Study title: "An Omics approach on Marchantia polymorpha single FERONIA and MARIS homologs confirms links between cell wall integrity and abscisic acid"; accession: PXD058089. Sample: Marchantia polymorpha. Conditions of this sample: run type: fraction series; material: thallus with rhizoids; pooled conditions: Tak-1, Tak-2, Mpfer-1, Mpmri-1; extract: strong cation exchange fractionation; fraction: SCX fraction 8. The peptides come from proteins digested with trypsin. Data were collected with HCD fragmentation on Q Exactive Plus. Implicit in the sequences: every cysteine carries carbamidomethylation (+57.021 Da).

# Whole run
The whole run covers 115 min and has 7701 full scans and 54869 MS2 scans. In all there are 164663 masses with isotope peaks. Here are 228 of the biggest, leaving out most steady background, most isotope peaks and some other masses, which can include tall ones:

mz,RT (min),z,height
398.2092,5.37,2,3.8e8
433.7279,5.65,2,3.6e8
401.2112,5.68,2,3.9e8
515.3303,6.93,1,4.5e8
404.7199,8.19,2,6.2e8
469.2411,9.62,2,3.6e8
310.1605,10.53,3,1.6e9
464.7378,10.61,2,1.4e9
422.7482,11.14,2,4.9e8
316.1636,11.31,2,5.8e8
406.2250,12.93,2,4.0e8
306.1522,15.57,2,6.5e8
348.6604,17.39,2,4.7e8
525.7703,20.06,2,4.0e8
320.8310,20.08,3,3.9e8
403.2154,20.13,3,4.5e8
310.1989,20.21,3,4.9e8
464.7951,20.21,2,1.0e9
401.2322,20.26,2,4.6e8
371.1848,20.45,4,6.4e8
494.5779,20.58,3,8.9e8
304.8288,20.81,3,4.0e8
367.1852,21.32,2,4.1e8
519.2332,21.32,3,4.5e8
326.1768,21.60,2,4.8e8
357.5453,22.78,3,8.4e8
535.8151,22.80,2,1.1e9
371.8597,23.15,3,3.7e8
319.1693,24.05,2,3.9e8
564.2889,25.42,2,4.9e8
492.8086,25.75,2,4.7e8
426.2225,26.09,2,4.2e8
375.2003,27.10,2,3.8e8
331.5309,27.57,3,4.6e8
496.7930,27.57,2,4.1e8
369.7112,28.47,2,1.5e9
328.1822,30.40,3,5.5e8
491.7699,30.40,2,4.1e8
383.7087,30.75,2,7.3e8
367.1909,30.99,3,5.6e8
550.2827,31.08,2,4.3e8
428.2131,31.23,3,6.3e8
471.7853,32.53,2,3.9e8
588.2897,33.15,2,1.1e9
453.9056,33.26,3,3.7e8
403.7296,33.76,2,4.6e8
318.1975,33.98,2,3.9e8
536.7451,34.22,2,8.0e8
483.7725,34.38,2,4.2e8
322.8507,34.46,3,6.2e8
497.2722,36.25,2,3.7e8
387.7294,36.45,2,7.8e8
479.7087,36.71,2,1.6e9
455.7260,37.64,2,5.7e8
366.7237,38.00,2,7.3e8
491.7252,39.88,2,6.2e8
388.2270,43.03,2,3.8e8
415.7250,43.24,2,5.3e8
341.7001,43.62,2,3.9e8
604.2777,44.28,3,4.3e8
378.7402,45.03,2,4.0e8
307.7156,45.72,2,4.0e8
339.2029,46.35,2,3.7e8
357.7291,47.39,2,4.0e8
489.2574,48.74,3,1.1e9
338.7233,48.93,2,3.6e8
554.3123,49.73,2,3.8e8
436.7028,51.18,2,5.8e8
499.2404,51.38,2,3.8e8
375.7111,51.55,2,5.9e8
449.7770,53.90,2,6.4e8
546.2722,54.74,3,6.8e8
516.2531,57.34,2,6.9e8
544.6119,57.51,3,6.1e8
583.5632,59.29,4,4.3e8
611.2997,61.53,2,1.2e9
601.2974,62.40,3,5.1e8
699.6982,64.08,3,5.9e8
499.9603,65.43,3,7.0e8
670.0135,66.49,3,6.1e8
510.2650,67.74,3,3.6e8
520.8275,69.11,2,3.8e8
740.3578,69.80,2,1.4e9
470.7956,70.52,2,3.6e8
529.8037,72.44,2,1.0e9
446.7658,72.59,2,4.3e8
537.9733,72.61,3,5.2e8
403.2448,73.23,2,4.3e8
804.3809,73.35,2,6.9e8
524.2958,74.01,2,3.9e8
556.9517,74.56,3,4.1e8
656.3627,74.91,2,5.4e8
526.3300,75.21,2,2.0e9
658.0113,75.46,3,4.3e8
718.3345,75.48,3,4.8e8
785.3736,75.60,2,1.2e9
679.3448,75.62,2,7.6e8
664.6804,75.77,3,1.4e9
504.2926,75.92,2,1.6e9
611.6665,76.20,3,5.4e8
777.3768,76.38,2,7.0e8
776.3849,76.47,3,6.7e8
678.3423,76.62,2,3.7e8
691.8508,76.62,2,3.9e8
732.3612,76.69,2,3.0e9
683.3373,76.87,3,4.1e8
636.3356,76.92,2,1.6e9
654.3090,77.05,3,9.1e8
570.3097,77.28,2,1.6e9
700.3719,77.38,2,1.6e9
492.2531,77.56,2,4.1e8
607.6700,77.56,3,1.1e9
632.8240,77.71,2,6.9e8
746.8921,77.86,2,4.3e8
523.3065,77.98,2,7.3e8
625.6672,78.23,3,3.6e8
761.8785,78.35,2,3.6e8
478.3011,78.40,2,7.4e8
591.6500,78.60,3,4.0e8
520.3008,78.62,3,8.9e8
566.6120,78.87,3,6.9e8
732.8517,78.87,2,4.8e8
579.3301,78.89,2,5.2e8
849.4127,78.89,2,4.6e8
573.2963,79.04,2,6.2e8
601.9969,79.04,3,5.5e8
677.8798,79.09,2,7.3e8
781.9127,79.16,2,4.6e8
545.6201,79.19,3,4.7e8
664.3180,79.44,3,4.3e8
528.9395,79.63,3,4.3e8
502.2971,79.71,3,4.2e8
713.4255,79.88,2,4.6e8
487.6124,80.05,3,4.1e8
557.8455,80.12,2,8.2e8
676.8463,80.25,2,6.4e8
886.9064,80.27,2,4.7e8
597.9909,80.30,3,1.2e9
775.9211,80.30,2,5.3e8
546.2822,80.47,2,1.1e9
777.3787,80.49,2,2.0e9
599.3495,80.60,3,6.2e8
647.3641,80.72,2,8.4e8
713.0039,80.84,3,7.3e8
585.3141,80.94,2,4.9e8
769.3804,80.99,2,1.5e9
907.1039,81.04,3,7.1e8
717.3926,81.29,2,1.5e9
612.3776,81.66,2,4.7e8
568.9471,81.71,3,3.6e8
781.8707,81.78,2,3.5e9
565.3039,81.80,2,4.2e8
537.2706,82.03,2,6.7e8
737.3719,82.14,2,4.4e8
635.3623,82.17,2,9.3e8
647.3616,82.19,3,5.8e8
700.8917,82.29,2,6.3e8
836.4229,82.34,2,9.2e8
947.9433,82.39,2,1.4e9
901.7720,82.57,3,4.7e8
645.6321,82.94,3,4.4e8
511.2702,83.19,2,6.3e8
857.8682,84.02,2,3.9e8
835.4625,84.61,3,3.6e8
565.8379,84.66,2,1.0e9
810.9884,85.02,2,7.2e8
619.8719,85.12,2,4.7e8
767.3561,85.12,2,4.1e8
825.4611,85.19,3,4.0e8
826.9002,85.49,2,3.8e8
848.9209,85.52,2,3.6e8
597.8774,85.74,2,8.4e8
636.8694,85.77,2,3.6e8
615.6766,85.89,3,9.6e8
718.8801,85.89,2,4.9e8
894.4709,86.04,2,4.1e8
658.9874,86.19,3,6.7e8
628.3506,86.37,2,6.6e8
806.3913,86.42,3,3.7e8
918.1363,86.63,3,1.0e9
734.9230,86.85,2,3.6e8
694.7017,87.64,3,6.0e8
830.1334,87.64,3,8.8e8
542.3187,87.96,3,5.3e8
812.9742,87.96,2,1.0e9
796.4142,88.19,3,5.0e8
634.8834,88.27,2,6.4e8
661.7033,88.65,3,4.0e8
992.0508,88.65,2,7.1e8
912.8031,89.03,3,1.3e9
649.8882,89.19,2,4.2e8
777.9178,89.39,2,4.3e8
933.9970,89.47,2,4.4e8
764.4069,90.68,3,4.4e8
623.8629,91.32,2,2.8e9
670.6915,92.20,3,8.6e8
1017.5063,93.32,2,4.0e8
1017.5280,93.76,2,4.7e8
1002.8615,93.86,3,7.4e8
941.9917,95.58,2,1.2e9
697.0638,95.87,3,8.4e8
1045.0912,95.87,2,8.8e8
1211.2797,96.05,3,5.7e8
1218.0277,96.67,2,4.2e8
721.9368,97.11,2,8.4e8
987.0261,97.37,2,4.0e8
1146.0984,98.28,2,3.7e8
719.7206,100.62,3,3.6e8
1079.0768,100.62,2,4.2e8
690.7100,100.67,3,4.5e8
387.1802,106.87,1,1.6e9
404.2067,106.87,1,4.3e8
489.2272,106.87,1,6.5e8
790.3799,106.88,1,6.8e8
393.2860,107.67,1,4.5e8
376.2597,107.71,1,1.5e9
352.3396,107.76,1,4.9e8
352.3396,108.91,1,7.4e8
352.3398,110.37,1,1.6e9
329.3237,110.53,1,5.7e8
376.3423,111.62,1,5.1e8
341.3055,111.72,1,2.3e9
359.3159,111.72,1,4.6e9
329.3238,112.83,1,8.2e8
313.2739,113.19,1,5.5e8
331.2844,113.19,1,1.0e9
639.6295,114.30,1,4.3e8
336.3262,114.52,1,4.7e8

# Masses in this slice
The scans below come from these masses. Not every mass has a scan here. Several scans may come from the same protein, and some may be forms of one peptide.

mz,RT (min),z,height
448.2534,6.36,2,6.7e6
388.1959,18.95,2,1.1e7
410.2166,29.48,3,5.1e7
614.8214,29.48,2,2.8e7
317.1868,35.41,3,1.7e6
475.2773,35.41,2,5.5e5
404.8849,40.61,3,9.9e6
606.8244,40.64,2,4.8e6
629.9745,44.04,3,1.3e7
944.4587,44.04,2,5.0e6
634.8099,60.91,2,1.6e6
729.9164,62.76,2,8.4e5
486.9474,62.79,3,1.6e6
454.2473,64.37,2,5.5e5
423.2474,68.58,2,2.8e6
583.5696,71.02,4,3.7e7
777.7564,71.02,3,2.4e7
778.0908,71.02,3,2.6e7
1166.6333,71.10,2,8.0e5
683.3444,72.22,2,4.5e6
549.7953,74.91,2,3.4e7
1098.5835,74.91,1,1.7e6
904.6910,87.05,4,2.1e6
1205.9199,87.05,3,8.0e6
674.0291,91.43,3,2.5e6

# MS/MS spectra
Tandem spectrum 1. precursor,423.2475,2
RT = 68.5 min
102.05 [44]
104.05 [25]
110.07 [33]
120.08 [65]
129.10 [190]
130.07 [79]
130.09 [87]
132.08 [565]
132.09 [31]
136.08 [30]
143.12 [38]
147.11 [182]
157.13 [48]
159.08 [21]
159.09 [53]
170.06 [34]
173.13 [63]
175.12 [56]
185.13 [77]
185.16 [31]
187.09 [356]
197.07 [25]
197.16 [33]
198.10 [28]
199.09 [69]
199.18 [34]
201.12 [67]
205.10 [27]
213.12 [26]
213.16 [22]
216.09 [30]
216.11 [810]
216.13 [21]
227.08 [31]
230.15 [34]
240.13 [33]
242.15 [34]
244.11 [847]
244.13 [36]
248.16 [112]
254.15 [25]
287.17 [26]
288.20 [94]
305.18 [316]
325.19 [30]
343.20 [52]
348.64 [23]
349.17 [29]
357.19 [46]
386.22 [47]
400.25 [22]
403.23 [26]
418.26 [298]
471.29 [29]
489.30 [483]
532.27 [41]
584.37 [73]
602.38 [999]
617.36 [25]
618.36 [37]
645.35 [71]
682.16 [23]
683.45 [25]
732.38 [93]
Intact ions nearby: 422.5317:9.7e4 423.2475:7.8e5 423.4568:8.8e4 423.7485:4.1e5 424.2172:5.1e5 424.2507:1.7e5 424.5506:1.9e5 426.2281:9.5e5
Assignment: GWLALGTK
P(correct): 0.99
Competing matches: none
Protein: ERBB-3 BINDING PROTEIN 1 (AXG93_1774s1310, A0A176W361)
Identified fragments: 147.11 -> y1 | 248.16 -> y2 | 305.18 -> y3 | 418.26 -> y4 | 489.30 -> y5 | 602.38 -> y6 | 244.11 -> b2 | 357.19 -> b3 | 129.10 -> y1-H2O | 130.09 -> y1-NH3 | 230.15 -> y2-H2O | 287.17 -> y3-H2O | 400.25 -> y4-H2O | 201.12 -> y4-NH3 2+ | 471.29 -> y5-H2O | 584.37 -> y6-H2O | 386.22 -> y7-NH3 2+ | 216.11 -> a2 | 157.13 -> int. LA-CO | 159.08 -> int. GT | 185.13 -> int. LA | 242.15 -> int. ALG | 343.20 -> int. ALGT | 159.09 -> W immonium

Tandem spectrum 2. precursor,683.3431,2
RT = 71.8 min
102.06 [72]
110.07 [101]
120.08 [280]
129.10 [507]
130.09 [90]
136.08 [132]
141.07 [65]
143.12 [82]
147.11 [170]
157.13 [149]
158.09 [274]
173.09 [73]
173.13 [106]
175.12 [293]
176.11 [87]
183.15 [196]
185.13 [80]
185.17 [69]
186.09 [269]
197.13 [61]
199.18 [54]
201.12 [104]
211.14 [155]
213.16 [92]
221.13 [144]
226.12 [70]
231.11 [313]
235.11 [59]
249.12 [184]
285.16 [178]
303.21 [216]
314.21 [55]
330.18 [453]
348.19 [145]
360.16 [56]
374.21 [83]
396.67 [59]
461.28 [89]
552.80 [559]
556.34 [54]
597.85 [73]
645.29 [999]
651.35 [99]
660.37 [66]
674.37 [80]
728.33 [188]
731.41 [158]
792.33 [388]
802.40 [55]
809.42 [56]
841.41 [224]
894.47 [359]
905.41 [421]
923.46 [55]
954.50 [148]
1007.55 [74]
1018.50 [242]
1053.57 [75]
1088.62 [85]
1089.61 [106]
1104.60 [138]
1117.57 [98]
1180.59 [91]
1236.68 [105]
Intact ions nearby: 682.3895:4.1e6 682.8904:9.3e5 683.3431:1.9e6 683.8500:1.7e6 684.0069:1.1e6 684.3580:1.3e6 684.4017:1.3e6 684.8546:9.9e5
Assignment: FTVLLM[Oxidation]PNGSDR
P(correct): 0.99
Competing matches: none
Protein: ERBB-3 BINDING PROTEIN 1 (AXG93_1774s1310, A0A176W361)
Identified fragments: 175.12 -> y1 | 645.29 -> y6 | 792.33 -> y7 | 396.67 -> y7 2+ | 905.41 -> y8 | 1018.50 -> y9 | 1117.57 -> y10 | 249.12 -> b2 | 348.19 -> b3 | 461.28 -> b4 | 158.09 -> y1-NH3 | 360.16 -> y3-NH3 | 728.33 -> y7-CH4SO | 841.41 -> y8-CH4SO | 954.50 -> y9-CH4SO | 1053.57 -> y10-CH4SO | 231.11 -> b2-H2O | 330.18 -> b3-H2O | 221.13 -> a2 | 651.35 -> precursor-CH4SO 2+ | 173.13 -> int. TV-CO | 185.17 -> int. VL-CO | 201.12 -> int. TV | 213.16 -> int. VL | 314.21 -> int. TVL | 374.21 -> int. LLM[Oxidation] | 120.08 -> F immonium

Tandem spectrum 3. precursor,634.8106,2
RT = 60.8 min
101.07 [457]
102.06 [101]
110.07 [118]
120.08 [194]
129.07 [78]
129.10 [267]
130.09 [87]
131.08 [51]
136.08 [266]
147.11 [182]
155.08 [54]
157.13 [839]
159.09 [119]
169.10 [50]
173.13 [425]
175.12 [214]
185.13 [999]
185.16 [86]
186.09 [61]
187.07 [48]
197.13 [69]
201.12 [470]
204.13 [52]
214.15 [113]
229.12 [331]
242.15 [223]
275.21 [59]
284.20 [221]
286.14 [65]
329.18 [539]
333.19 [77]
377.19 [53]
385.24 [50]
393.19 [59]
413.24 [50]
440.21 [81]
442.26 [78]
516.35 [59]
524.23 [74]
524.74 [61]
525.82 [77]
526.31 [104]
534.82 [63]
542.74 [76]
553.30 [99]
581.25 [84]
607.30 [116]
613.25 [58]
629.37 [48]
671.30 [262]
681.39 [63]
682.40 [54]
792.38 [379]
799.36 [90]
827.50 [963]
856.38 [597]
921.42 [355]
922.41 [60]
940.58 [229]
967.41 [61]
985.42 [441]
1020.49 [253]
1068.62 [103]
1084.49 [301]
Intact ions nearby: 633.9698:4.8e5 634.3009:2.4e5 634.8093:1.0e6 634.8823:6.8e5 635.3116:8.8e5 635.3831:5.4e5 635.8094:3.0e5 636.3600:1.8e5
Assignment: AIVEGQFMAM[Oxidation]R
P(correct): 0.60
Competing matches: AIVEGQFM[Oxidation]AMR (confidence 0.40)
The peaks do not settle the modification site.
Protein: Xylulose kinase (AXG93_3545s1070, A0A176VX18)
Identified fragments (first sequence): 175.12 -> y1 | 393.19 -> y3 | 524.23 -> y4 | 671.30 -> y5 | 799.36 -> y6 | 856.38 -> y7 | 985.42 -> y8 | 1084.49 -> y9 | 542.74 -> y9 2+ | 185.13 -> b2 | 284.20 -> b3 | 413.24 -> b4 | 607.30 -> y5-CH4SO | 792.38 -> y7-CH4SO | 921.42 -> y8-CH4SO | 967.41 -> y8-H2O | 1020.49 -> y9-CH4SO | 157.13 -> a2 | 385.24 -> a4 | 286.14 -> int. VEG | 101.07 -> Q immonium | 102.06 -> E immonium | 120.08 -> F immonium

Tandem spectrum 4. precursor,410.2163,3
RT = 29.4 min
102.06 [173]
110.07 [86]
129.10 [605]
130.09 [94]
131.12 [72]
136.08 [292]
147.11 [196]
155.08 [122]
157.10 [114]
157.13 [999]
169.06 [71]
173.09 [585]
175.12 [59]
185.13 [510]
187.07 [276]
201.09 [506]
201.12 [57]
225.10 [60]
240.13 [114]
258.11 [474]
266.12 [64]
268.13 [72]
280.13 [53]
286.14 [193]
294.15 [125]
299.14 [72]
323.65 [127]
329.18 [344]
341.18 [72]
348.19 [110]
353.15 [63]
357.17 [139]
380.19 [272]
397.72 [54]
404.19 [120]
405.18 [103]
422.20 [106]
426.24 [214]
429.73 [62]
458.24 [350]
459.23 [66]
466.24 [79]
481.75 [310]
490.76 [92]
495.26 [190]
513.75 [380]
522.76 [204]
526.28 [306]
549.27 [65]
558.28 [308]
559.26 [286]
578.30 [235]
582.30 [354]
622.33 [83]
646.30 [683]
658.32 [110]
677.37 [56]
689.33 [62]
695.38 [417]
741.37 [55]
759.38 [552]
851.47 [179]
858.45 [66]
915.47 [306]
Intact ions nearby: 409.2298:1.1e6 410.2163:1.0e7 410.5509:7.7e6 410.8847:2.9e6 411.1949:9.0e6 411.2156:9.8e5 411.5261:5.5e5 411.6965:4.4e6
Assignment: IAEGVLSHQM[Oxidation]K
P(correct): 0.99
Competing matches: none
Protein: ERBB-3 BINDING PROTEIN 1 (AXG93_1774s1310, A0A176W361)
Identified fragments: 147.11 -> y1 | 294.15 -> y2 | 422.20 -> y3 | 559.26 -> y4 | 280.13 -> y4 2+ | 646.30 -> y5 | 323.65 -> y5 2+ | 759.38 -> y6 | 380.19 -> y6 2+ | 858.45 -> y7 | 429.73 -> y7 2+ | 915.47 -> y8 | 458.24 -> y8 2+ | 522.76 -> y9 2+ | 558.28 -> y10 2+ | 185.13 -> b2 | 129.10 -> y1-H2O | 130.09 -> y1-NH3 | 404.19 -> y3-H2O | 405.18 -> y3-NH3 | 495.26 -> y4-CH4SO | 582.30 -> y5-CH4SO | 695.38 -> y6-CH4SO | 741.37 -> y6-H2O | 348.19 -> y6-CH4SO 2+ | 851.47 -> y8-CH4SO | 426.24 -> y8-CH4SO 2+ | 490.76 -> y9-CH4SO 2+ | 513.75 -> y9-H2O 2+ | 526.28 -> y10-CH4SO 2+ | 549.27 -> y10-H2O 2+ | 157.13 -> a2 | 157.10 -> int. GV | 169.06 -> int. EG-H2O | 173.09 -> int. AE-CO | 187.07 -> int. EG | 201.09 -> int. AE | 201.12 -> int. LS | 225.10 -> int. SH | 258.11 -> int. AEG | 266.12 -> int. HQ | 268.13 -> int. EGV-H2O | 286.14 -> int. EGV | 353.15 -> int. SHQ | 357.17 -> int. AEGV | 466.24 -> int. LSHQ | 102.06 -> E immonium | 110.07 -> H immonium

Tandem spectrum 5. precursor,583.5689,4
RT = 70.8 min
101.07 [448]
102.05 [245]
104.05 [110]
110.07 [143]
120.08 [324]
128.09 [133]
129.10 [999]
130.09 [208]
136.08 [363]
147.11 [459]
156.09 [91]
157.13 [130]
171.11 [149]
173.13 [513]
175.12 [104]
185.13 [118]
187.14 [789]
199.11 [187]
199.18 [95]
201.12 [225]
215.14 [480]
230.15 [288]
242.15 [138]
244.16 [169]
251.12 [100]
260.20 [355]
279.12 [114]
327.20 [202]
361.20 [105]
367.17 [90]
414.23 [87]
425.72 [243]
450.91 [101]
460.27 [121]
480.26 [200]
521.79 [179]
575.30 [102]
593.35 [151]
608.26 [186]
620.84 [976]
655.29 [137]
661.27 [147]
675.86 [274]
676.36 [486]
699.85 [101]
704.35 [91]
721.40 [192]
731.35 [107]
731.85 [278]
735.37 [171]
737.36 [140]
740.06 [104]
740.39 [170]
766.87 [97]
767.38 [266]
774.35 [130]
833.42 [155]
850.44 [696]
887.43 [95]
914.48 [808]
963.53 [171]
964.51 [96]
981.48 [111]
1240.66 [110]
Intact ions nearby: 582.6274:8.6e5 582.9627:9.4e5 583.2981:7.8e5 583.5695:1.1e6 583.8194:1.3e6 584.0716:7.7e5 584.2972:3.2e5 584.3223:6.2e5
Assignment: ITGHALQELQPTKPLEDAEIK
P(correct): 0.99
Competing matches: none
Protein: ERBB-3 BINDING PROTEIN 1 (AXG93_1774s1310, A0A176W361)
Identified fragments: 147.11 -> y1 | 260.20 -> y2 | 460.27 -> y4 | 575.30 -> y5 | 704.35 -> y6 | 914.48 -> y8 | 521.79 -> y9 2+ | 1240.66 -> y11 | 620.84 -> y11 2+ | 414.23 -> y11 3+ | 740.06 -> y20 3+ | 215.14 -> b2 | 480.26 -> b5 | 593.35 -> b6 | 721.40 -> b7 | 361.20 -> b7 2+ | 850.44 -> b8 | 425.72 -> b8 2+ | 963.53 -> b9 | 129.10 -> y1-H2O | 130.09 -> y1-NH3 | 675.86 -> y12-H2O 2+ | 676.36 -> y12-NH3 2+ | 833.42 -> b8-NH3 | 187.14 -> a2 | 244.16 -> a3 | 157.13 -> int. AL-CO | 171.11 -> int. PT-CO | 185.13 -> int. AL | 199.11 -> int. PT | 230.15 -> int. TK | 242.15 -> int. LQ | 327.20 -> int. PTK | 367.17 -> int. TGHA | 655.29 -> int. PLEDAE | 101.07 -> Q immonium | 102.05 -> E immonium | 110.07 -> H immonium | 740.39 -> y20 3+ 13C

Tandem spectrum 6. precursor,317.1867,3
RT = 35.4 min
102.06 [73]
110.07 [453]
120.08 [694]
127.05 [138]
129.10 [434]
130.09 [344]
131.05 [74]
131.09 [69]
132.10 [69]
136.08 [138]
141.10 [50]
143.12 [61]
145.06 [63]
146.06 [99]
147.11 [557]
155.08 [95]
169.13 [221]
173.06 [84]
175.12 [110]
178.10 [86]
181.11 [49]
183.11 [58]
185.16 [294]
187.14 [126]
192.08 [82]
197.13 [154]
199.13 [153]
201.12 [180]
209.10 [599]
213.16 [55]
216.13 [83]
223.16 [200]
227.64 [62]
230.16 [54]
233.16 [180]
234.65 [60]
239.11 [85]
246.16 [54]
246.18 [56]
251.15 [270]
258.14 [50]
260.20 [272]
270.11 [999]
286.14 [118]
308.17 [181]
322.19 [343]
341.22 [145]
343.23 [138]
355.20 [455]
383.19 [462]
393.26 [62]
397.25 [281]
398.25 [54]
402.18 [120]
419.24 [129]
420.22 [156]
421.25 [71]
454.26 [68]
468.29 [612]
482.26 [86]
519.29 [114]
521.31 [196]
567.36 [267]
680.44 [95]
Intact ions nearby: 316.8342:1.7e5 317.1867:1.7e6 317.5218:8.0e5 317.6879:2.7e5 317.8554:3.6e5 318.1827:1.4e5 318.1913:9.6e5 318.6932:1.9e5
Assignment: PGDLVAHIK
P(correct): 0.99
Competing matches: none
Protein: ERBB-3 BINDING PROTEIN 1 (AXG93_1774s1310, A0A176W361)
Identified fragments: 147.11 -> y1 | 260.20 -> y2 | 397.25 -> y3 | 199.13 -> y3 2+ | 468.29 -> y4 | 234.65 -> y4 2+ | 567.36 -> y5 | 680.44 -> y6 | 155.08 -> b2 | 270.11 -> b3 | 383.19 -> b4 | 482.26 -> b5 | 129.10 -> y1-H2O | 130.09 -> y1-NH3 | 355.20 -> a4 | 454.26 -> a5 | 286.14 -> int. GDL | 308.17 -> int. VAH | 322.19 -> int. AHI | 421.25 -> int. LVAH | 110.07 -> H immonium

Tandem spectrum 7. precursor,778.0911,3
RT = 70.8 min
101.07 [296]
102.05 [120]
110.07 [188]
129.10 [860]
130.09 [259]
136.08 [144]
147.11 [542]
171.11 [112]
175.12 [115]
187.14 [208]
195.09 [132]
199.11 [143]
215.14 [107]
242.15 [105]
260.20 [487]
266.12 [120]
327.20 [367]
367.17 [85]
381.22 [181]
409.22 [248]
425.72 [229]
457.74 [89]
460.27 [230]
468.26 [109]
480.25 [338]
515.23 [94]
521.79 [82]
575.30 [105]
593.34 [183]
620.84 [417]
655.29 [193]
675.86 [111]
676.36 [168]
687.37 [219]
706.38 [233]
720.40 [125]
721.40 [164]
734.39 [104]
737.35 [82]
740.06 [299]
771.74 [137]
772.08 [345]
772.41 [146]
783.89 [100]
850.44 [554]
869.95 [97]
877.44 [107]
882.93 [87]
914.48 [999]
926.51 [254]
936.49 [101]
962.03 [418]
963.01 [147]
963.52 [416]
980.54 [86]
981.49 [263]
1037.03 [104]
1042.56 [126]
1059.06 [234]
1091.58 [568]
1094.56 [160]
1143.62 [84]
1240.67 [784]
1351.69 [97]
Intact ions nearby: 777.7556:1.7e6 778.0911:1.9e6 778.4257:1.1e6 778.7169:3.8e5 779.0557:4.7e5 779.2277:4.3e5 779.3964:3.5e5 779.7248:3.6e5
Assignment: ITGHALQELQPTKPLEDAEIK via the M+1 peak
P(correct): 0.99
Competing matches: none
Protein: ERBB-3 BINDING PROTEIN 1 (AXG93_1774s1310, A0A176W361)
Identified fragments: 147.11 -> y1 | 260.20 -> y2 | 460.27 -> y4 | 575.30 -> y5 | 914.48 -> y8 | 457.74 -> y8 2+ | 521.79 -> y9 2+ | 1143.62 -> y10 | 1240.67 -> y11 | 620.84 -> y11 2+ | 869.95 -> y15 2+ | 926.51 -> y16 2+ | 962.03 -> y17 2+ | 687.37 -> y18 3+ | 1059.06 -> y19 2+ | 706.38 -> y19 3+ | 740.06 -> y20 3+ | 215.14 -> b2 | 409.22 -> b4 | 480.25 -> b5 | 593.34 -> b6 | 721.40 -> b7 | 850.44 -> b8 | 425.72 -> b8 2+ | 963.52 -> b9 | 1091.58 -> b10 | 936.49 -> b17 2+ | 129.10 -> y1-H2O | 130.09 -> y1-NH3 | 1351.69 -> y12-NH3 | 675.86 -> y12-H2O 2+ | 676.36 -> y12-NH3 2+ | 963.01 -> b18-H2O 2+ | 187.14 -> a2 | 381.22 -> a4 | 771.74 -> precursor-H2O 3+ | 772.08 -> precursor-NH3 3+ | 171.11 -> int. PT-CO | 195.09 -> int. GH | 199.11 -> int. PT | 242.15 -> int. LQ | 266.12 -> int. GHA | 327.20 -> int. PTK | 367.17 -> int. TGHA | 655.29 -> int. PLEDAE | 101.07 -> Q immonium | 102.05 -> E immonium | 110.07 -> H immonium

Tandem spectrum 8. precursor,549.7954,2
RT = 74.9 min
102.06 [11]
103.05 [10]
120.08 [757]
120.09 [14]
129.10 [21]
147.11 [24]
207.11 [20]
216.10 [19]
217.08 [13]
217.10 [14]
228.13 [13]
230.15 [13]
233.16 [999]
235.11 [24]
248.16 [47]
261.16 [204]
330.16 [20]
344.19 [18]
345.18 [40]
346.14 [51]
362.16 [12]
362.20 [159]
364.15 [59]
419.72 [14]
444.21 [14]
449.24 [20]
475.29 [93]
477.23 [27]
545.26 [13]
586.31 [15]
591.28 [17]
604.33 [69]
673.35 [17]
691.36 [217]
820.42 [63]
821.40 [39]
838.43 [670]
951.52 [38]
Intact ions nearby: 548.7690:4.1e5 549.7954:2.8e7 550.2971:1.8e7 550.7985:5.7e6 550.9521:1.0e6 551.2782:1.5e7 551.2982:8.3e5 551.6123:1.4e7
Assignment: FIFSEINTK
P(correct): 0.99
Competing matches: none
Protein: ERBB-3 BINDING PROTEIN 1 (AXG93_1774s1310, A0A176W361)
Identified fragments: 147.11 -> y1 | 248.16 -> y2 | 362.20 -> y3 | 475.29 -> y4 | 604.33 -> y5 | 691.36 -> y6 | 838.43 -> y7 | 419.72 -> y7 2+ | 951.52 -> y8 | 261.16 -> b2 | 129.10 -> y1-H2O | 230.15 -> y2-H2O | 344.19 -> y3-H2O | 345.18 -> y3-NH3 | 586.31 -> y5-H2O | 673.35 -> y6-H2O | 820.42 -> y7-H2O | 821.40 -> y7-NH3 | 233.16 -> a2 | 207.11 -> int. FS-CO | 216.10 -> int. NT | 217.08 -> int. SE | 217.10 -> int. FS-H2O | 228.13 -> int. IN | 235.11 -> int. FS | 330.16 -> int. SEI | 346.14 -> int. FSE-H2O | 364.15 -> int. FSE | 444.21 -> int. SEIN | 477.23 -> int. IFSE | 102.06 -> E immonium | 120.08 -> F immonium

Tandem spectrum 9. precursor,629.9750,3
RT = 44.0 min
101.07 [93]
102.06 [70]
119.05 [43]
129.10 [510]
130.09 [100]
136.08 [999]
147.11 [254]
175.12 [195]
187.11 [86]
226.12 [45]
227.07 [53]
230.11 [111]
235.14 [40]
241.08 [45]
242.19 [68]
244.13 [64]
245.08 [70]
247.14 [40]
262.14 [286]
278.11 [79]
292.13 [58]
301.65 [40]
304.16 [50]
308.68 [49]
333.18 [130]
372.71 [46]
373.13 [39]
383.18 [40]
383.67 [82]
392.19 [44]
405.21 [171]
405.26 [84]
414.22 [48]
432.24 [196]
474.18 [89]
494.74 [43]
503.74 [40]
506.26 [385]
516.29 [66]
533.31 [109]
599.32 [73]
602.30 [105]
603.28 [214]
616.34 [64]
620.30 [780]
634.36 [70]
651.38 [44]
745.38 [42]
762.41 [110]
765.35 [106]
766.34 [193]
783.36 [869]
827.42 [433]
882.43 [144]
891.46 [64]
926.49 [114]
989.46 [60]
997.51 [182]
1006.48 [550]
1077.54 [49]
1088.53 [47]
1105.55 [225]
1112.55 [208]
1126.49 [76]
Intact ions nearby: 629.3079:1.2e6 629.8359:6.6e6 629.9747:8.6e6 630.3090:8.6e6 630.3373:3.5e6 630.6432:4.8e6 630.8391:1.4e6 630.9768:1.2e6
Assignment: KLYQTQEDVYNTTER
P(correct): 0.99
Competing matches: none
Protein: Xylulose kinase (AXG93_3545s1070, A0A176VX18)
Identified fragments: 175.12 -> y1 | 304.16 -> y2 | 405.21 -> y3 | 506.26 -> y4 | 620.30 -> y5 | 783.36 -> y6 | 392.19 -> y6 2+ | 882.43 -> y7 | 1126.49 -> y9 | 242.19 -> b2 | 533.31 -> b4 | 762.41 -> b6 | 891.46 -> b7 | 1006.48 -> b8 | 503.74 -> b8 2+ | 1105.55 -> b9 | 603.28 -> y5-NH3 | 301.65 -> y5-H2O 2+ | 765.35 -> y6-H2O | 766.34 -> y6-NH3 | 383.18 -> y6-H2O 2+ | 383.67 -> y6-NH3 2+ | 616.34 -> b5-H2O | 308.68 -> b5-H2O 2+ | 745.38 -> b6-NH3 | 372.71 -> b6-H2O 2+ | 989.46 -> b8-NH3 | 494.74 -> b8-H2O 2+ | 1088.53 -> b9-NH3 | 227.07 -> int. ED-H2O | 230.11 -> int. QT | 245.08 -> int. ED | 278.11 -> int. YN | 292.13 -> int. YQ | 373.13 -> int. QED | 101.07 -> Q immonium | 102.06 -> E immonium | 136.08 -> Y immonium
Likely co-fragmented peptide: ALREELDVADK [z=2] - 147.11 -> y1 | 262.14 -> y2 | 333.18 -> y3 | 432.24 -> y4 | 599.32 -> b5 | 827.42 -> b7 | 926.49 -> b8 | 1112.55 -> b10

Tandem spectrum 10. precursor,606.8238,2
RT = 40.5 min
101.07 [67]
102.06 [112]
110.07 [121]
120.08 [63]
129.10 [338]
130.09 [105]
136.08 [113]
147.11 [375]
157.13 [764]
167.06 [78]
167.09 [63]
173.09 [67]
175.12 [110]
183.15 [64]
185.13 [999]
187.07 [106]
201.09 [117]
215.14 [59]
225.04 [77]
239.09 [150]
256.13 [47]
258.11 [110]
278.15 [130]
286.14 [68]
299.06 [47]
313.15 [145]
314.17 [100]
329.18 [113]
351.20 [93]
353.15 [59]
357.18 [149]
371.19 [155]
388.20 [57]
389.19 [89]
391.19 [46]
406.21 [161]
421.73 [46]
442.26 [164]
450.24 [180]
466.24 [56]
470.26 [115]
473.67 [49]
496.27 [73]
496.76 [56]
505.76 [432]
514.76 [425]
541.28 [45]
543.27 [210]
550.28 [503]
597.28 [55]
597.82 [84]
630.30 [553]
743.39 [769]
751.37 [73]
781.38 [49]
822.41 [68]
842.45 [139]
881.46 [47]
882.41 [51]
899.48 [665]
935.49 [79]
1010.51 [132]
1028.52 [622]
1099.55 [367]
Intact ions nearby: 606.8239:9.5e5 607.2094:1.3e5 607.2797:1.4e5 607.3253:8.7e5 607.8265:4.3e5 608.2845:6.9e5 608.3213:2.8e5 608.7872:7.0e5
Against scan 4, the neutral mass is about 15.99 Da lighter. The peaks in common include scan 4's b2 and y1. Moved by the same mass: scan 4's y2 to 278.15, y3 to 406.21, y4 to 543.27, y5 to 630.30, y6 to 743.39.
Assignment: IAEGVLSHQMK
P(correct): 0.99
Competing matches: none
Protein: ERBB-3 BINDING PROTEIN 1 (AXG93_1774s1310, A0A176W361)
Identified fragments: 147.11 -> y1 | 278.15 -> y2 | 406.21 -> y3 | 543.27 -> y4 | 630.30 -> y5 | 743.39 -> y6 | 842.45 -> y7 | 421.73 -> y7 2+ | 899.48 -> y8 | 450.24 -> y8 2+ | 1028.52 -> y9 | 514.76 -> y9 2+ | 1099.55 -> y10 | 550.28 -> y10 2+ | 185.13 -> b2 | 314.17 -> b3 | 371.19 -> b4 | 470.26 -> b5 | 935.49 -> b9 | 129.10 -> y1-H2O | 130.09 -> y1-NH3 | 388.20 -> y3-H2O | 389.19 -> y3-NH3 | 881.46 -> y8-H2O | 1010.51 -> y9-H2O | 505.76 -> y9-H2O 2+ | 157.13 -> a2 | 442.26 -> a5 | 173.09 -> int. AE-CO | 187.07 -> int. EG | 201.09 -> int. AE | 258.11 -> int. AEG | 286.14 -> int. EGV | 353.15 -> int. SHQ | 357.18 -> int. AEGV | 466.24 -> int. LSHQ | 101.07 -> Q immonium | 102.06 -> E immonium | 110.07 -> H immonium

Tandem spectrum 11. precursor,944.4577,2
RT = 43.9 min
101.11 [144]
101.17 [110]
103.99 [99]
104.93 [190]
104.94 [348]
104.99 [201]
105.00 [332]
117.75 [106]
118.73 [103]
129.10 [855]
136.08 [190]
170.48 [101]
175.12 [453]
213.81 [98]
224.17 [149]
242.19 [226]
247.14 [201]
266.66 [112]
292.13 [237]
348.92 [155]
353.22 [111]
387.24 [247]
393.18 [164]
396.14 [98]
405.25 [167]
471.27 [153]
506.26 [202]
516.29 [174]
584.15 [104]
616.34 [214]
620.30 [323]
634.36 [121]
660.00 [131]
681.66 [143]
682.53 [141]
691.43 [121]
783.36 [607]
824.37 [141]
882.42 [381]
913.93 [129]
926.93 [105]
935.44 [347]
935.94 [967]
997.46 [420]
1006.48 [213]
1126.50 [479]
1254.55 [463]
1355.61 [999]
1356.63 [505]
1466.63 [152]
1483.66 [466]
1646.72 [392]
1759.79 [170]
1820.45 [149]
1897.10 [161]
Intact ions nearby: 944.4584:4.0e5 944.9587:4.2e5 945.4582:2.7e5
The same neutral mass as scan 9, in a different charge state and at about the same time. Recurring here: scan 9's b2, b8, y1, y4, y5, y6, y7 and y9.
Assignment: KLYQTQEDVYNTTER
P(correct): 0.99
Competing matches: none
Protein: Xylulose kinase (AXG93_3545s1070, A0A176VX18)
Identified fragments: 175.12 -> y1 | 506.26 -> y4 | 620.30 -> y5 | 783.36 -> y6 | 882.42 -> y7 | 997.46 -> y8 | 1126.50 -> y9 | 1254.55 -> y10 | 1355.61 -> y11 | 1483.66 -> y12 | 1646.72 -> y13 | 1759.79 -> y14 | 242.19 -> b2 | 405.25 -> b3 | 634.36 -> b5 | 1006.48 -> b8 | 1466.63 -> y12-NH3 | 224.17 -> b2-H2O | 387.24 -> b3-H2O | 516.29 -> b4-NH3 | 616.34 -> b5-H2O | 101.11 -> a1 | 935.44 -> precursor-H2O 2+ | 935.94 -> precursor-NH3 2+ | 292.13 -> int. YQ | 393.18 -> int. YQT | 136.08 -> Y immonium

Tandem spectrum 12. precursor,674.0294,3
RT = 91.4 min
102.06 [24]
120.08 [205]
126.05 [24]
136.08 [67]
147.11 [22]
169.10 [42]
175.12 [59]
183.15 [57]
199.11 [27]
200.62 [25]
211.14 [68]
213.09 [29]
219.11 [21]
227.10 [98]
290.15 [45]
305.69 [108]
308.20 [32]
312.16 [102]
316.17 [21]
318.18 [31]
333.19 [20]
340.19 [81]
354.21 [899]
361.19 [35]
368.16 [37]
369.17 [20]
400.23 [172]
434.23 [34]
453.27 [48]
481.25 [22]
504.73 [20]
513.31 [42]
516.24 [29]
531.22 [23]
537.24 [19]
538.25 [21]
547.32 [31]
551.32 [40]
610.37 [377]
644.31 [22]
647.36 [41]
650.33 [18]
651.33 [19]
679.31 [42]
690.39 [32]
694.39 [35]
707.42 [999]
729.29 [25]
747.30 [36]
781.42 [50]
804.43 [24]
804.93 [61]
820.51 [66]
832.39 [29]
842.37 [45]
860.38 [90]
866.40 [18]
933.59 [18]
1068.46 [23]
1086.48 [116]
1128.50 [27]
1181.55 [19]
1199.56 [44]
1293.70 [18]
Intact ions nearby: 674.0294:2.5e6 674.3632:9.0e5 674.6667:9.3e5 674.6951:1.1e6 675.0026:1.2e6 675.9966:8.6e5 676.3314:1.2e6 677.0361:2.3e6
Assignment: IGFYYSEPEILPPLPAGR via the M+1 peak
P(correct): 0.90
Competing matches: none
Protein: Xylulose kinase (AXG93_3545s1070, A0A176VX18)
Identified fragments: 175.12 -> y1 | 400.23 -> y4 | 200.62 -> y4 2+ | 513.31 -> y5 | 610.37 -> y6 | 305.69 -> y6 2+ | 707.42 -> y7 | 354.21 -> y7 2+ | 820.51 -> y8 | 933.59 -> y9 | 318.18 -> b3 | 481.25 -> b4 | 644.31 -> b5 | 860.38 -> b7 | 1086.48 -> b9 | 1199.56 -> b10 | 690.39 -> y7-NH3 | 842.37 -> b7-H2O | 1068.46 -> b9-H2O | 1181.55 -> b10-H2O | 832.39 -> a7 | 169.10 -> int. PA | 183.15 -> int. LP-CO | 199.11 -> int. EP-CO | 211.14 -> int. LP | 227.10 -> int. EP | 308.20 -> int. LPP | 340.19 -> int. PEI | 368.16 -> int. GFY | 453.27 -> int. PEIL | 531.22 -> int. GFYY | 102.06 -> E immonium | 120.08 -> F immonium | 136.08 -> Y immonium

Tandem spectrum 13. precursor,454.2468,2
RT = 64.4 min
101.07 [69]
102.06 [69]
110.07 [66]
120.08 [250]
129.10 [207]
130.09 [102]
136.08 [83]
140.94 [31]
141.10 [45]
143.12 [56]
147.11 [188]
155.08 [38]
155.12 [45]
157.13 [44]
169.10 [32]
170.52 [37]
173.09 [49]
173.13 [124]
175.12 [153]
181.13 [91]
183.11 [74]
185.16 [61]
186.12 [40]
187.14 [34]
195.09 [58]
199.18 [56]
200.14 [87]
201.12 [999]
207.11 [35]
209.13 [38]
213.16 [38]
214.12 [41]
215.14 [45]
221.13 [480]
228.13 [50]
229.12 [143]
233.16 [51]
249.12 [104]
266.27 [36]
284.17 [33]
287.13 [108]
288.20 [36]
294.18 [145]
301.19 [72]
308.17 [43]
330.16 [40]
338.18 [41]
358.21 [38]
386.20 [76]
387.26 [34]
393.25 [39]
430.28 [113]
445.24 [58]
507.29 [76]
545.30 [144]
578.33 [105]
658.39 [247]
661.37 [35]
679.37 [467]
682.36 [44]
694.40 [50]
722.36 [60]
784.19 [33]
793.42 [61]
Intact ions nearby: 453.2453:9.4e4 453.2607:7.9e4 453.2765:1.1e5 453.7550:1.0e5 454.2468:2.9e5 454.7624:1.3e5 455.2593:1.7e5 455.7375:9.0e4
Assignment: DLTANVFK
P(correct): 0.99
Competing matches: none
Protein: ERBB-3 BINDING PROTEIN 1 (AXG93_1774s1310, A0A176W361)
Identified fragments: 147.11 -> y1 | 294.18 -> y2 | 393.25 -> y3 | 507.29 -> y4 | 578.33 -> y5 | 679.37 -> y6 | 229.12 -> b2 | 330.16 -> b3 | 129.10 -> y1-H2O | 130.09 -> y1-NH3 | 661.37 -> y6-H2O | 201.12 -> a2 | 445.24 -> precursor-H2O 2+ | 155.08 -> int. TA-H2O | 173.09 -> int. TA | 186.12 -> int. NV-CO | 187.14 -> int. LT-CO | 214.12 -> int. NV | 215.14 -> int. LT | 287.13 -> int. TAN | 386.20 -> int. TANV | 120.08 -> F immonium

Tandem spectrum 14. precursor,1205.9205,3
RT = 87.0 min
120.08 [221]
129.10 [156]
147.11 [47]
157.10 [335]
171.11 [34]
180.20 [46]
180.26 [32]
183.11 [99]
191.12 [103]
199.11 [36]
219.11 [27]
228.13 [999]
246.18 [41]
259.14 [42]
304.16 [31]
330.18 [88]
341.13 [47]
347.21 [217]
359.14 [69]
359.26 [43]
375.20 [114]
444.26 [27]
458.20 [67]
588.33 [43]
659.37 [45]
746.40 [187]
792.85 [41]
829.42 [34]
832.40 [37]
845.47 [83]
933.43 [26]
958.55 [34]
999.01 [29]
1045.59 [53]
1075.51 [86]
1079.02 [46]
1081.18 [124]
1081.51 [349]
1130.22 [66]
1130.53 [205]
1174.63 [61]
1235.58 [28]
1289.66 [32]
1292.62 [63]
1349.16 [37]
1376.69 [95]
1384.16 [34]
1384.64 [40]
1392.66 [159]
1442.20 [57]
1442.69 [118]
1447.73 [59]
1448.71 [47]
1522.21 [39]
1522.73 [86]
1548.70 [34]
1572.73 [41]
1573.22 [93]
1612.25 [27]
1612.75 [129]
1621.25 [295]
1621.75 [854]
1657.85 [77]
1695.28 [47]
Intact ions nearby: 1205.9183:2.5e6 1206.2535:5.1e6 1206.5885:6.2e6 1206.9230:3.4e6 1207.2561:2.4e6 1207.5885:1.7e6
Assignment: GVAFPTCVSLNNTVCHNSPLASDESLVSANDIVK
P(correct): 0.99
Competing matches: none
Protein: ERBB-3 BINDING PROTEIN 1 (AXG93_1774s1310, A0A176W361)
Identified fragments: 147.11 -> y1 | 246.18 -> y2 | 359.26 -> y3 | 588.33 -> y5 | 659.37 -> y6 | 746.40 -> y7 | 845.47 -> y8 | 958.55 -> y9 | 1045.59 -> y10 | 1174.63 -> y11 | 1289.66 -> y12 | 1376.69 -> y13 | 1447.73 -> y14 | 1657.85 -> y16 | 829.42 -> y16 2+ | 1235.58 -> y23 2+ | 1292.62 -> y24 2+ | 1349.16 -> y25 2+ | 1392.66 -> y26 2+ | 1442.20 -> y27 2+ | 1522.21 -> y28 2+ | 1572.73 -> y29 2+ | 1621.25 -> y30 2+ | 157.10 -> b2 | 228.13 -> b3 | 375.20 -> b4 | 832.40 -> b8 | 1384.16 -> y26-NH3 2+ | 1612.25 -> y30-H2O 2+ | 1612.75 -> y30-NH3 2+ | 1442.69 -> b14-H2O | 129.10 -> a2 | 347.21 -> a4 | 171.11 -> int. VA | 191.12 -> int. AF-CO | 199.11 -> int. PT | 219.11 -> int. AF | 341.13 -> int. PTC-H2O | 359.14 -> int. PTC | 458.20 -> int. PTCV | 120.08 -> F immonium | 1522.73 -> y28 2+ 13C | 1573.22 -> y29 2+ 13C | 1621.75 -> y30 2+ 13C

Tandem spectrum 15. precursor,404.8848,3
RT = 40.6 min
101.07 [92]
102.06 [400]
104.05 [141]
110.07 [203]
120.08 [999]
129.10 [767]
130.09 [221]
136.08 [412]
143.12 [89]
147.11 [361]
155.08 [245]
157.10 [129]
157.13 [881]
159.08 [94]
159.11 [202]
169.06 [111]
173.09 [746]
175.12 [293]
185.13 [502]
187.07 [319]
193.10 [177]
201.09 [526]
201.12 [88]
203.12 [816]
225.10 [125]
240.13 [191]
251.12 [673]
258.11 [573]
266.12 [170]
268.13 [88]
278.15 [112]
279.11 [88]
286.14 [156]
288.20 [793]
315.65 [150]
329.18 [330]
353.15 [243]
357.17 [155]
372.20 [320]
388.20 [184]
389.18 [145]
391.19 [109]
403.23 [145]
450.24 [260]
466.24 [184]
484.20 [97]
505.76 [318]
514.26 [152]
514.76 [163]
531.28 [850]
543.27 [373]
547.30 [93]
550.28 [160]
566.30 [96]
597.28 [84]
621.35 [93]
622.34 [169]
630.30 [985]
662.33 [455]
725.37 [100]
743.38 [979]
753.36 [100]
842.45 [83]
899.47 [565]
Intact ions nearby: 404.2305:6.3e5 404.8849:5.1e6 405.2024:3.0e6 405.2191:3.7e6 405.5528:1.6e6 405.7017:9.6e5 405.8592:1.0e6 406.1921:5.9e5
The same neutral mass as scan 10, at another charge and at about the same time. Shared peaks include scan 10's y4, y5, y6, y7, y8, y8 2+, y9 2+ and y10 2+.
Assignment: IAEGVLSHQMK
P(correct): 0.99
Competing matches: none
Protein: ERBB-3 BINDING PROTEIN 1 (AXG93_1774s1310, A0A176W361)
Identified fragments: 147.11 -> y1 | 278.15 -> y2 | 543.27 -> y4 | 630.30 -> y5 | 315.65 -> y5 2+ | 743.38 -> y6 | 372.20 -> y6 2+ | 842.45 -> y7 | 899.47 -> y8 | 450.24 -> y8 2+ | 514.76 -> y9 2+ | 550.28 -> y10 2+ | 185.13 -> b2 | 129.10 -> y1-H2O | 130.09 -> y1-NH3 | 388.20 -> y3-H2O | 389.18 -> y3-NH3 | 725.37 -> y6-H2O | 505.76 -> y9-H2O 2+ | 157.13 -> a2 | 258.11 -> int. AEG | 268.13 -> int. EGV-H2O | 286.14 -> int. EGV | 353.15 -> int. SHQ | 357.17 -> int. AEGV | 466.24 -> int. LSHQ | 484.20 -> int. SHQM | 101.07 -> Q immonium | 102.06 -> E immonium | 104.05 -> M immonium | 110.07 -> H immonium

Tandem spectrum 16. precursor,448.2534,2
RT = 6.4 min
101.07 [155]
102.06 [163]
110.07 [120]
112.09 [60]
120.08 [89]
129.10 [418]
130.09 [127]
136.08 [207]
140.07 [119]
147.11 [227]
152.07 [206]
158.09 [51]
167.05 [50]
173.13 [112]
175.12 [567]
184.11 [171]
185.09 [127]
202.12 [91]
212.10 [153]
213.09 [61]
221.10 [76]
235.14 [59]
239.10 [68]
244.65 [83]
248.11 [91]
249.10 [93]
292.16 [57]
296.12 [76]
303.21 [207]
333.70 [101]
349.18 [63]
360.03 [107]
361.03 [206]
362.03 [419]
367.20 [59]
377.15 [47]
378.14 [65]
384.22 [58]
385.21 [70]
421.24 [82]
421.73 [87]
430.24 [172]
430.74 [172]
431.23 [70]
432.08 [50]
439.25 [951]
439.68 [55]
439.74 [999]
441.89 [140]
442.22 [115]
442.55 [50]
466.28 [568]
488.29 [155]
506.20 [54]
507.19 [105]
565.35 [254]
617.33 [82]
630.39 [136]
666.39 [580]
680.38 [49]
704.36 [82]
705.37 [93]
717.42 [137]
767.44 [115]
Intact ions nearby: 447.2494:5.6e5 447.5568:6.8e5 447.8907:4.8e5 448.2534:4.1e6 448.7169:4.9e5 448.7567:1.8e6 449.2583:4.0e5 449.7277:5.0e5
Assignment: QTTVYKR
P(correct): 0.99
Competing matches: none
Protein: ERBB-3 BINDING PROTEIN 1 (AXG93_1774s1310, A0A176W361)
Identified fragments: 175.12 -> y1 | 303.21 -> y2 | 466.28 -> y3 | 565.35 -> y4 | 666.39 -> y5 | 333.70 -> y5 2+ | 767.44 -> y6 | 384.22 -> y6 2+ | 158.09 -> y1-NH3 | 212.10 -> b2-H2O | 213.09 -> b2-NH3 | 704.36 -> b6-NH3 | 101.07 -> a1 | 202.12 -> a2 | 439.25 -> precursor-H2O 2+ | 439.74 -> precursor-NH3 2+ | 292.16 -> int. YK | 112.09 -> R-NH3 immonium | 136.08 -> Y immonium

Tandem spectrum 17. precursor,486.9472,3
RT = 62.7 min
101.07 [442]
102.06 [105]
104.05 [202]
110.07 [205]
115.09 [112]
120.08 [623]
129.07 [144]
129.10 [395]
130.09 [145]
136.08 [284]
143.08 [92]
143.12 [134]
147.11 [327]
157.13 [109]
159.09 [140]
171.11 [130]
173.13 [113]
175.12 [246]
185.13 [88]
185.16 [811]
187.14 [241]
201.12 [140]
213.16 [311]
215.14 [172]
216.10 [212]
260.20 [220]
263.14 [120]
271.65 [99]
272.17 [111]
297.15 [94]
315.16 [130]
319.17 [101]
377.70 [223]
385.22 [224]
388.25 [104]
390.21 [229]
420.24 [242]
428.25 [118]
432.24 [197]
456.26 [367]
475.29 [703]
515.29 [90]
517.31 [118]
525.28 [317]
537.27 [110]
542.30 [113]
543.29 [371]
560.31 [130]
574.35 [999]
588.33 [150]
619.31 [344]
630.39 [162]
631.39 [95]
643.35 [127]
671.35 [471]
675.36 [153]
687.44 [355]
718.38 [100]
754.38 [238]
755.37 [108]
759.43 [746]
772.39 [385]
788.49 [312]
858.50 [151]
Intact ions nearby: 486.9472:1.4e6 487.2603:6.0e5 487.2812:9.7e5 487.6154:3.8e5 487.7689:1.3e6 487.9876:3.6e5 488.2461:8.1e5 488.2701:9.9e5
Assignment: RLDASQTLVSQLK
P(correct): 0.99
Competing matches: none
Protein: Xylulose kinase (AXG93_3545s1070, A0A176VX18)
Identified fragments: 147.11 -> y1 | 260.20 -> y2 | 388.25 -> y3 | 475.29 -> y4 | 574.35 -> y5 | 687.44 -> y6 | 788.49 -> y7 | 385.22 -> b3 | 456.26 -> b4 | 543.29 -> b5 | 671.35 -> b6 | 772.39 -> b7 | 129.10 -> y1-H2O | 130.09 -> y1-NH3 | 643.35 -> y12-NH3 2+ | 525.28 -> b5-H2O | 263.14 -> b5-H2O 2+ | 754.38 -> b7-H2O | 755.37 -> b7-NH3 | 377.70 -> b7-H2O 2+ | 297.15 -> int. VSQ-H2O | 315.16 -> int. VSQ | 428.25 -> int. LVSQ | 101.07 -> Q immonium

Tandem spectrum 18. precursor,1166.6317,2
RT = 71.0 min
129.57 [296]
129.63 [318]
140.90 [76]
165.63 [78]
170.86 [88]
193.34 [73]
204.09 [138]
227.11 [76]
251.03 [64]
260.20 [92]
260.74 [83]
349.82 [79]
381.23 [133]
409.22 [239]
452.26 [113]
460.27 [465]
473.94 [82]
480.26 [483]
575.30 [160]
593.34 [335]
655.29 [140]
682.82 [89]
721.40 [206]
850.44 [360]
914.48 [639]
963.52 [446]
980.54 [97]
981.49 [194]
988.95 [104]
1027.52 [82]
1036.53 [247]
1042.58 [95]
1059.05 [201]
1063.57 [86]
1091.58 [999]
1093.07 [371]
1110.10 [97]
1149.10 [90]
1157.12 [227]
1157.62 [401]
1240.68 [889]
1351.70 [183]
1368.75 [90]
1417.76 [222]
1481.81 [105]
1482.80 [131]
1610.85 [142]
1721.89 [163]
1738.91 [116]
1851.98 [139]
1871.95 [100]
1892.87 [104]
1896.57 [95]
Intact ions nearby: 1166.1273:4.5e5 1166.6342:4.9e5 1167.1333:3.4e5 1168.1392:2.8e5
Assignment: ITGHALQELQPTKPLEDAEIK via the M+1 peak
P(correct): 0.99
Competing matches: none
Protein: ERBB-3 BINDING PROTEIN 1 (AXG93_1774s1310, A0A176W361)
Identified fragments: 260.20 -> y2 | 460.27 -> y4 | 575.30 -> y5 | 914.48 -> y8 | 1042.58 -> y9 | 1240.68 -> y11 | 1368.75 -> y12 | 1481.81 -> y13 | 1610.85 -> y14 | 1738.91 -> y15 | 1851.98 -> y16 | 1059.05 -> y19 2+ | 409.22 -> b4 | 480.26 -> b5 | 593.34 -> b6 | 721.40 -> b7 | 850.44 -> b8 | 963.52 -> b9 | 1091.58 -> b10 | 1417.76 -> b13 | 1871.95 -> b17 | 1036.53 -> b19 2+ | 1093.07 -> b20 2+ | 1351.70 -> y12-NH3 | 1721.89 -> y15-NH3 | 1027.52 -> b19-H2O 2+ | 381.23 -> a4 | 452.26 -> a5 | 1157.12 -> precursor-H2O 2+ | 1157.62 -> precursor-NH3 2+ | 655.29 -> int. PLEDAE | 1482.80 -> y13 13C

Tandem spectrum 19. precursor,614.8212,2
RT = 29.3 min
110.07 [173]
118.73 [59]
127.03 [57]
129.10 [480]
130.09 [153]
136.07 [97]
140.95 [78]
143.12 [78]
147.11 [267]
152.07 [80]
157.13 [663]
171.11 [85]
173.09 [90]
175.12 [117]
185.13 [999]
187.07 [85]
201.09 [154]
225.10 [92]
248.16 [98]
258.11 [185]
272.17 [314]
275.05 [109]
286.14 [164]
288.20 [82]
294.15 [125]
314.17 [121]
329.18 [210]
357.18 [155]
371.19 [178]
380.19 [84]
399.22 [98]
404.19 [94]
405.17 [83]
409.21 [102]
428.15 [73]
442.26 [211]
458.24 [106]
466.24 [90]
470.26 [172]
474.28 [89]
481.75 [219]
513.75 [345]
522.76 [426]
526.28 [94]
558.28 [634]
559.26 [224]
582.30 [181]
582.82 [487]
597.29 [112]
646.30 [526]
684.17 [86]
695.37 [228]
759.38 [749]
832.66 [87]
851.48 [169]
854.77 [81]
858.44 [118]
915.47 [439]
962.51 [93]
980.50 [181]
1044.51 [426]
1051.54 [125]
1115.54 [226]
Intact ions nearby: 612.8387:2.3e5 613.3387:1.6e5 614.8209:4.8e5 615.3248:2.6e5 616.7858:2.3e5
The same neutral mass as scan 4, in a different charge state and at about the same time. Recurring here: scan 4's y5, y6, y6 2+, y7, y8, y8 2+, y9 2+ and y10 2+.
Assignment: IAEGVLSHQM[Oxidation]K
P(correct): 0.99
Competing matches: none
Protein: ERBB-3 BINDING PROTEIN 1 (AXG93_1774s1310, A0A176W361)
Identified fragments: 147.11 -> y1 | 294.15 -> y2 | 559.26 -> y4 | 646.30 -> y5 | 759.38 -> y6 | 380.19 -> y6 2+ | 858.44 -> y7 | 915.47 -> y8 | 458.24 -> y8 2+ | 1044.51 -> y9 | 522.76 -> y9 2+ | 1115.54 -> y10 | 558.28 -> y10 2+ | 185.13 -> b2 | 314.17 -> b3 | 371.19 -> b4 | 470.26 -> b5 | 129.10 -> y1-H2O | 130.09 -> y1-NH3 | 404.19 -> y3-H2O | 405.17 -> y3-NH3 | 582.30 -> y5-CH4SO | 513.75 -> y9-H2O 2+ | 1051.54 -> y10-CH4SO | 526.28 -> y10-CH4SO 2+ | 157.13 -> a2 | 442.26 -> a5 | 582.82 -> precursor-CH4SO 2+ | 173.09 -> int. AE-CO | 187.07 -> int. EG | 201.09 -> int. AE | 225.10 -> int. SH | 258.11 -> int. AEG | 286.14 -> int. EGV | 357.18 -> int. AEGV | 399.22 -> int. EGVL | 110.07 -> H immonium

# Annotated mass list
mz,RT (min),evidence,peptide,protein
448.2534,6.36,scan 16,QTTVYKR,ERBB-3 BINDING PROTEIN 1 (A0A176W361)
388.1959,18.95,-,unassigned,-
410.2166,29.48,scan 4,IAEGVLSHQM[Oxidation]K,ERBB-3 BINDING PROTEIN 1 (A0A176W361)
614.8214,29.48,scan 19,IAEGVLSHQM[Oxidation]K,ERBB-3 BINDING PROTEIN 1 (A0A176W361)
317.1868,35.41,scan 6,PGDLVAHIK,ERBB-3 BINDING PROTEIN 1 (A0A176W361)
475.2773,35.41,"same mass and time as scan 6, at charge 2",PGDLVAHIK,ERBB-3 BINDING PROTEIN 1 (A0A176W361)
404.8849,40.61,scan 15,IAEGVLSHQMK,ERBB-3 BINDING PROTEIN 1 (A0A176W361)
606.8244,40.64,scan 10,IAEGVLSHQMK,ERBB-3 BINDING PROTEIN 1 (A0A176W361)
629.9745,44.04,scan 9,KLYQTQEDVYNTTER,Xylulose kinase (A0A176VX18)
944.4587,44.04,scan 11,KLYQTQEDVYNTTER,Xylulose kinase (A0A176VX18)
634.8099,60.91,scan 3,AIVEGQFMAM[Oxidation]R (site uncertain),Xylulose kinase (A0A176VX18)
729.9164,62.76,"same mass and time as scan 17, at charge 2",RLDASQTLVSQLK,Xylulose kinase (A0A176VX18)
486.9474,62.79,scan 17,RLDASQTLVSQLK,Xylulose kinase (A0A176VX18)
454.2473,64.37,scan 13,DLTANVFK,ERBB-3 BINDING PROTEIN 1 (A0A176W361)
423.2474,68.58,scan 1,GWLALGTK,ERBB-3 BINDING PROTEIN 1 (A0A176W361)
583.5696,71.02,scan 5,ITGHALQELQPTKPLEDAEIK,ERBB-3 BINDING PROTEIN 1 (A0A176W361)
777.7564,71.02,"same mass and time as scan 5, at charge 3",ITGHALQELQPTKPLEDAEIK,ERBB-3 BINDING PROTEIN 1 (A0A176W361)
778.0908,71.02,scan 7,ITGHALQELQPTKPLEDAEIK via the M+1 peak,ERBB-3 BINDING PROTEIN 1 (A0A176W361)
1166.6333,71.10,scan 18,ITGHALQELQPTKPLEDAEIK via the M+1 peak,ERBB-3 BINDING PROTEIN 1 (A0A176W361)
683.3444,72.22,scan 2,FTVLLM[Oxidation]PNGSDR,ERBB-3 BINDING PROTEIN 1 (A0A176W361)
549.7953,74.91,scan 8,FIFSEINTK,ERBB-3 BINDING PROTEIN 1 (A0A176W361)
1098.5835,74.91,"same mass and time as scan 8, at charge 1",FIFSEINTK,ERBB-3 BINDING PROTEIN 1 (A0A176W361)
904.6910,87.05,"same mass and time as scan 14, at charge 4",GVAFPTCVSLNNTVCHNSPLASDESLVSANDIVK,ERBB-3 BINDING PROTEIN 1 (A0A176W361)
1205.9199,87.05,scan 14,GVAFPTCVSLNNTVCHNSPLASDESLVSANDIVK,ERBB-3 BINDING PROTEIN 1 (A0A176W361)
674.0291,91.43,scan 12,IGFYYSEPEILPPLPAGR via the M+1 peak,Xylulose kinase (A0A176VX18)

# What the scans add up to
- Scans 1, 2, 4, 5, 6, 7, 8, 10, 13, 14, 15, 16, 18 and 19: 9 peptides of ERBB-3 BINDING PROTEIN 1 (AXG93_1774s1310, A0A176W361). These scans cover residues 60-67, 76-109, 192-202, 253-259, 274-282 and 321-370 of its 406 residues.
- Scans 3, 9, 11, 12 and 17: 4 peptides of Xylulose kinase (AXG93_3545s1070, A0A176VX18). These scans cover residues 114-126, 178-192, 374-391 and 418-428 of its 553 residues.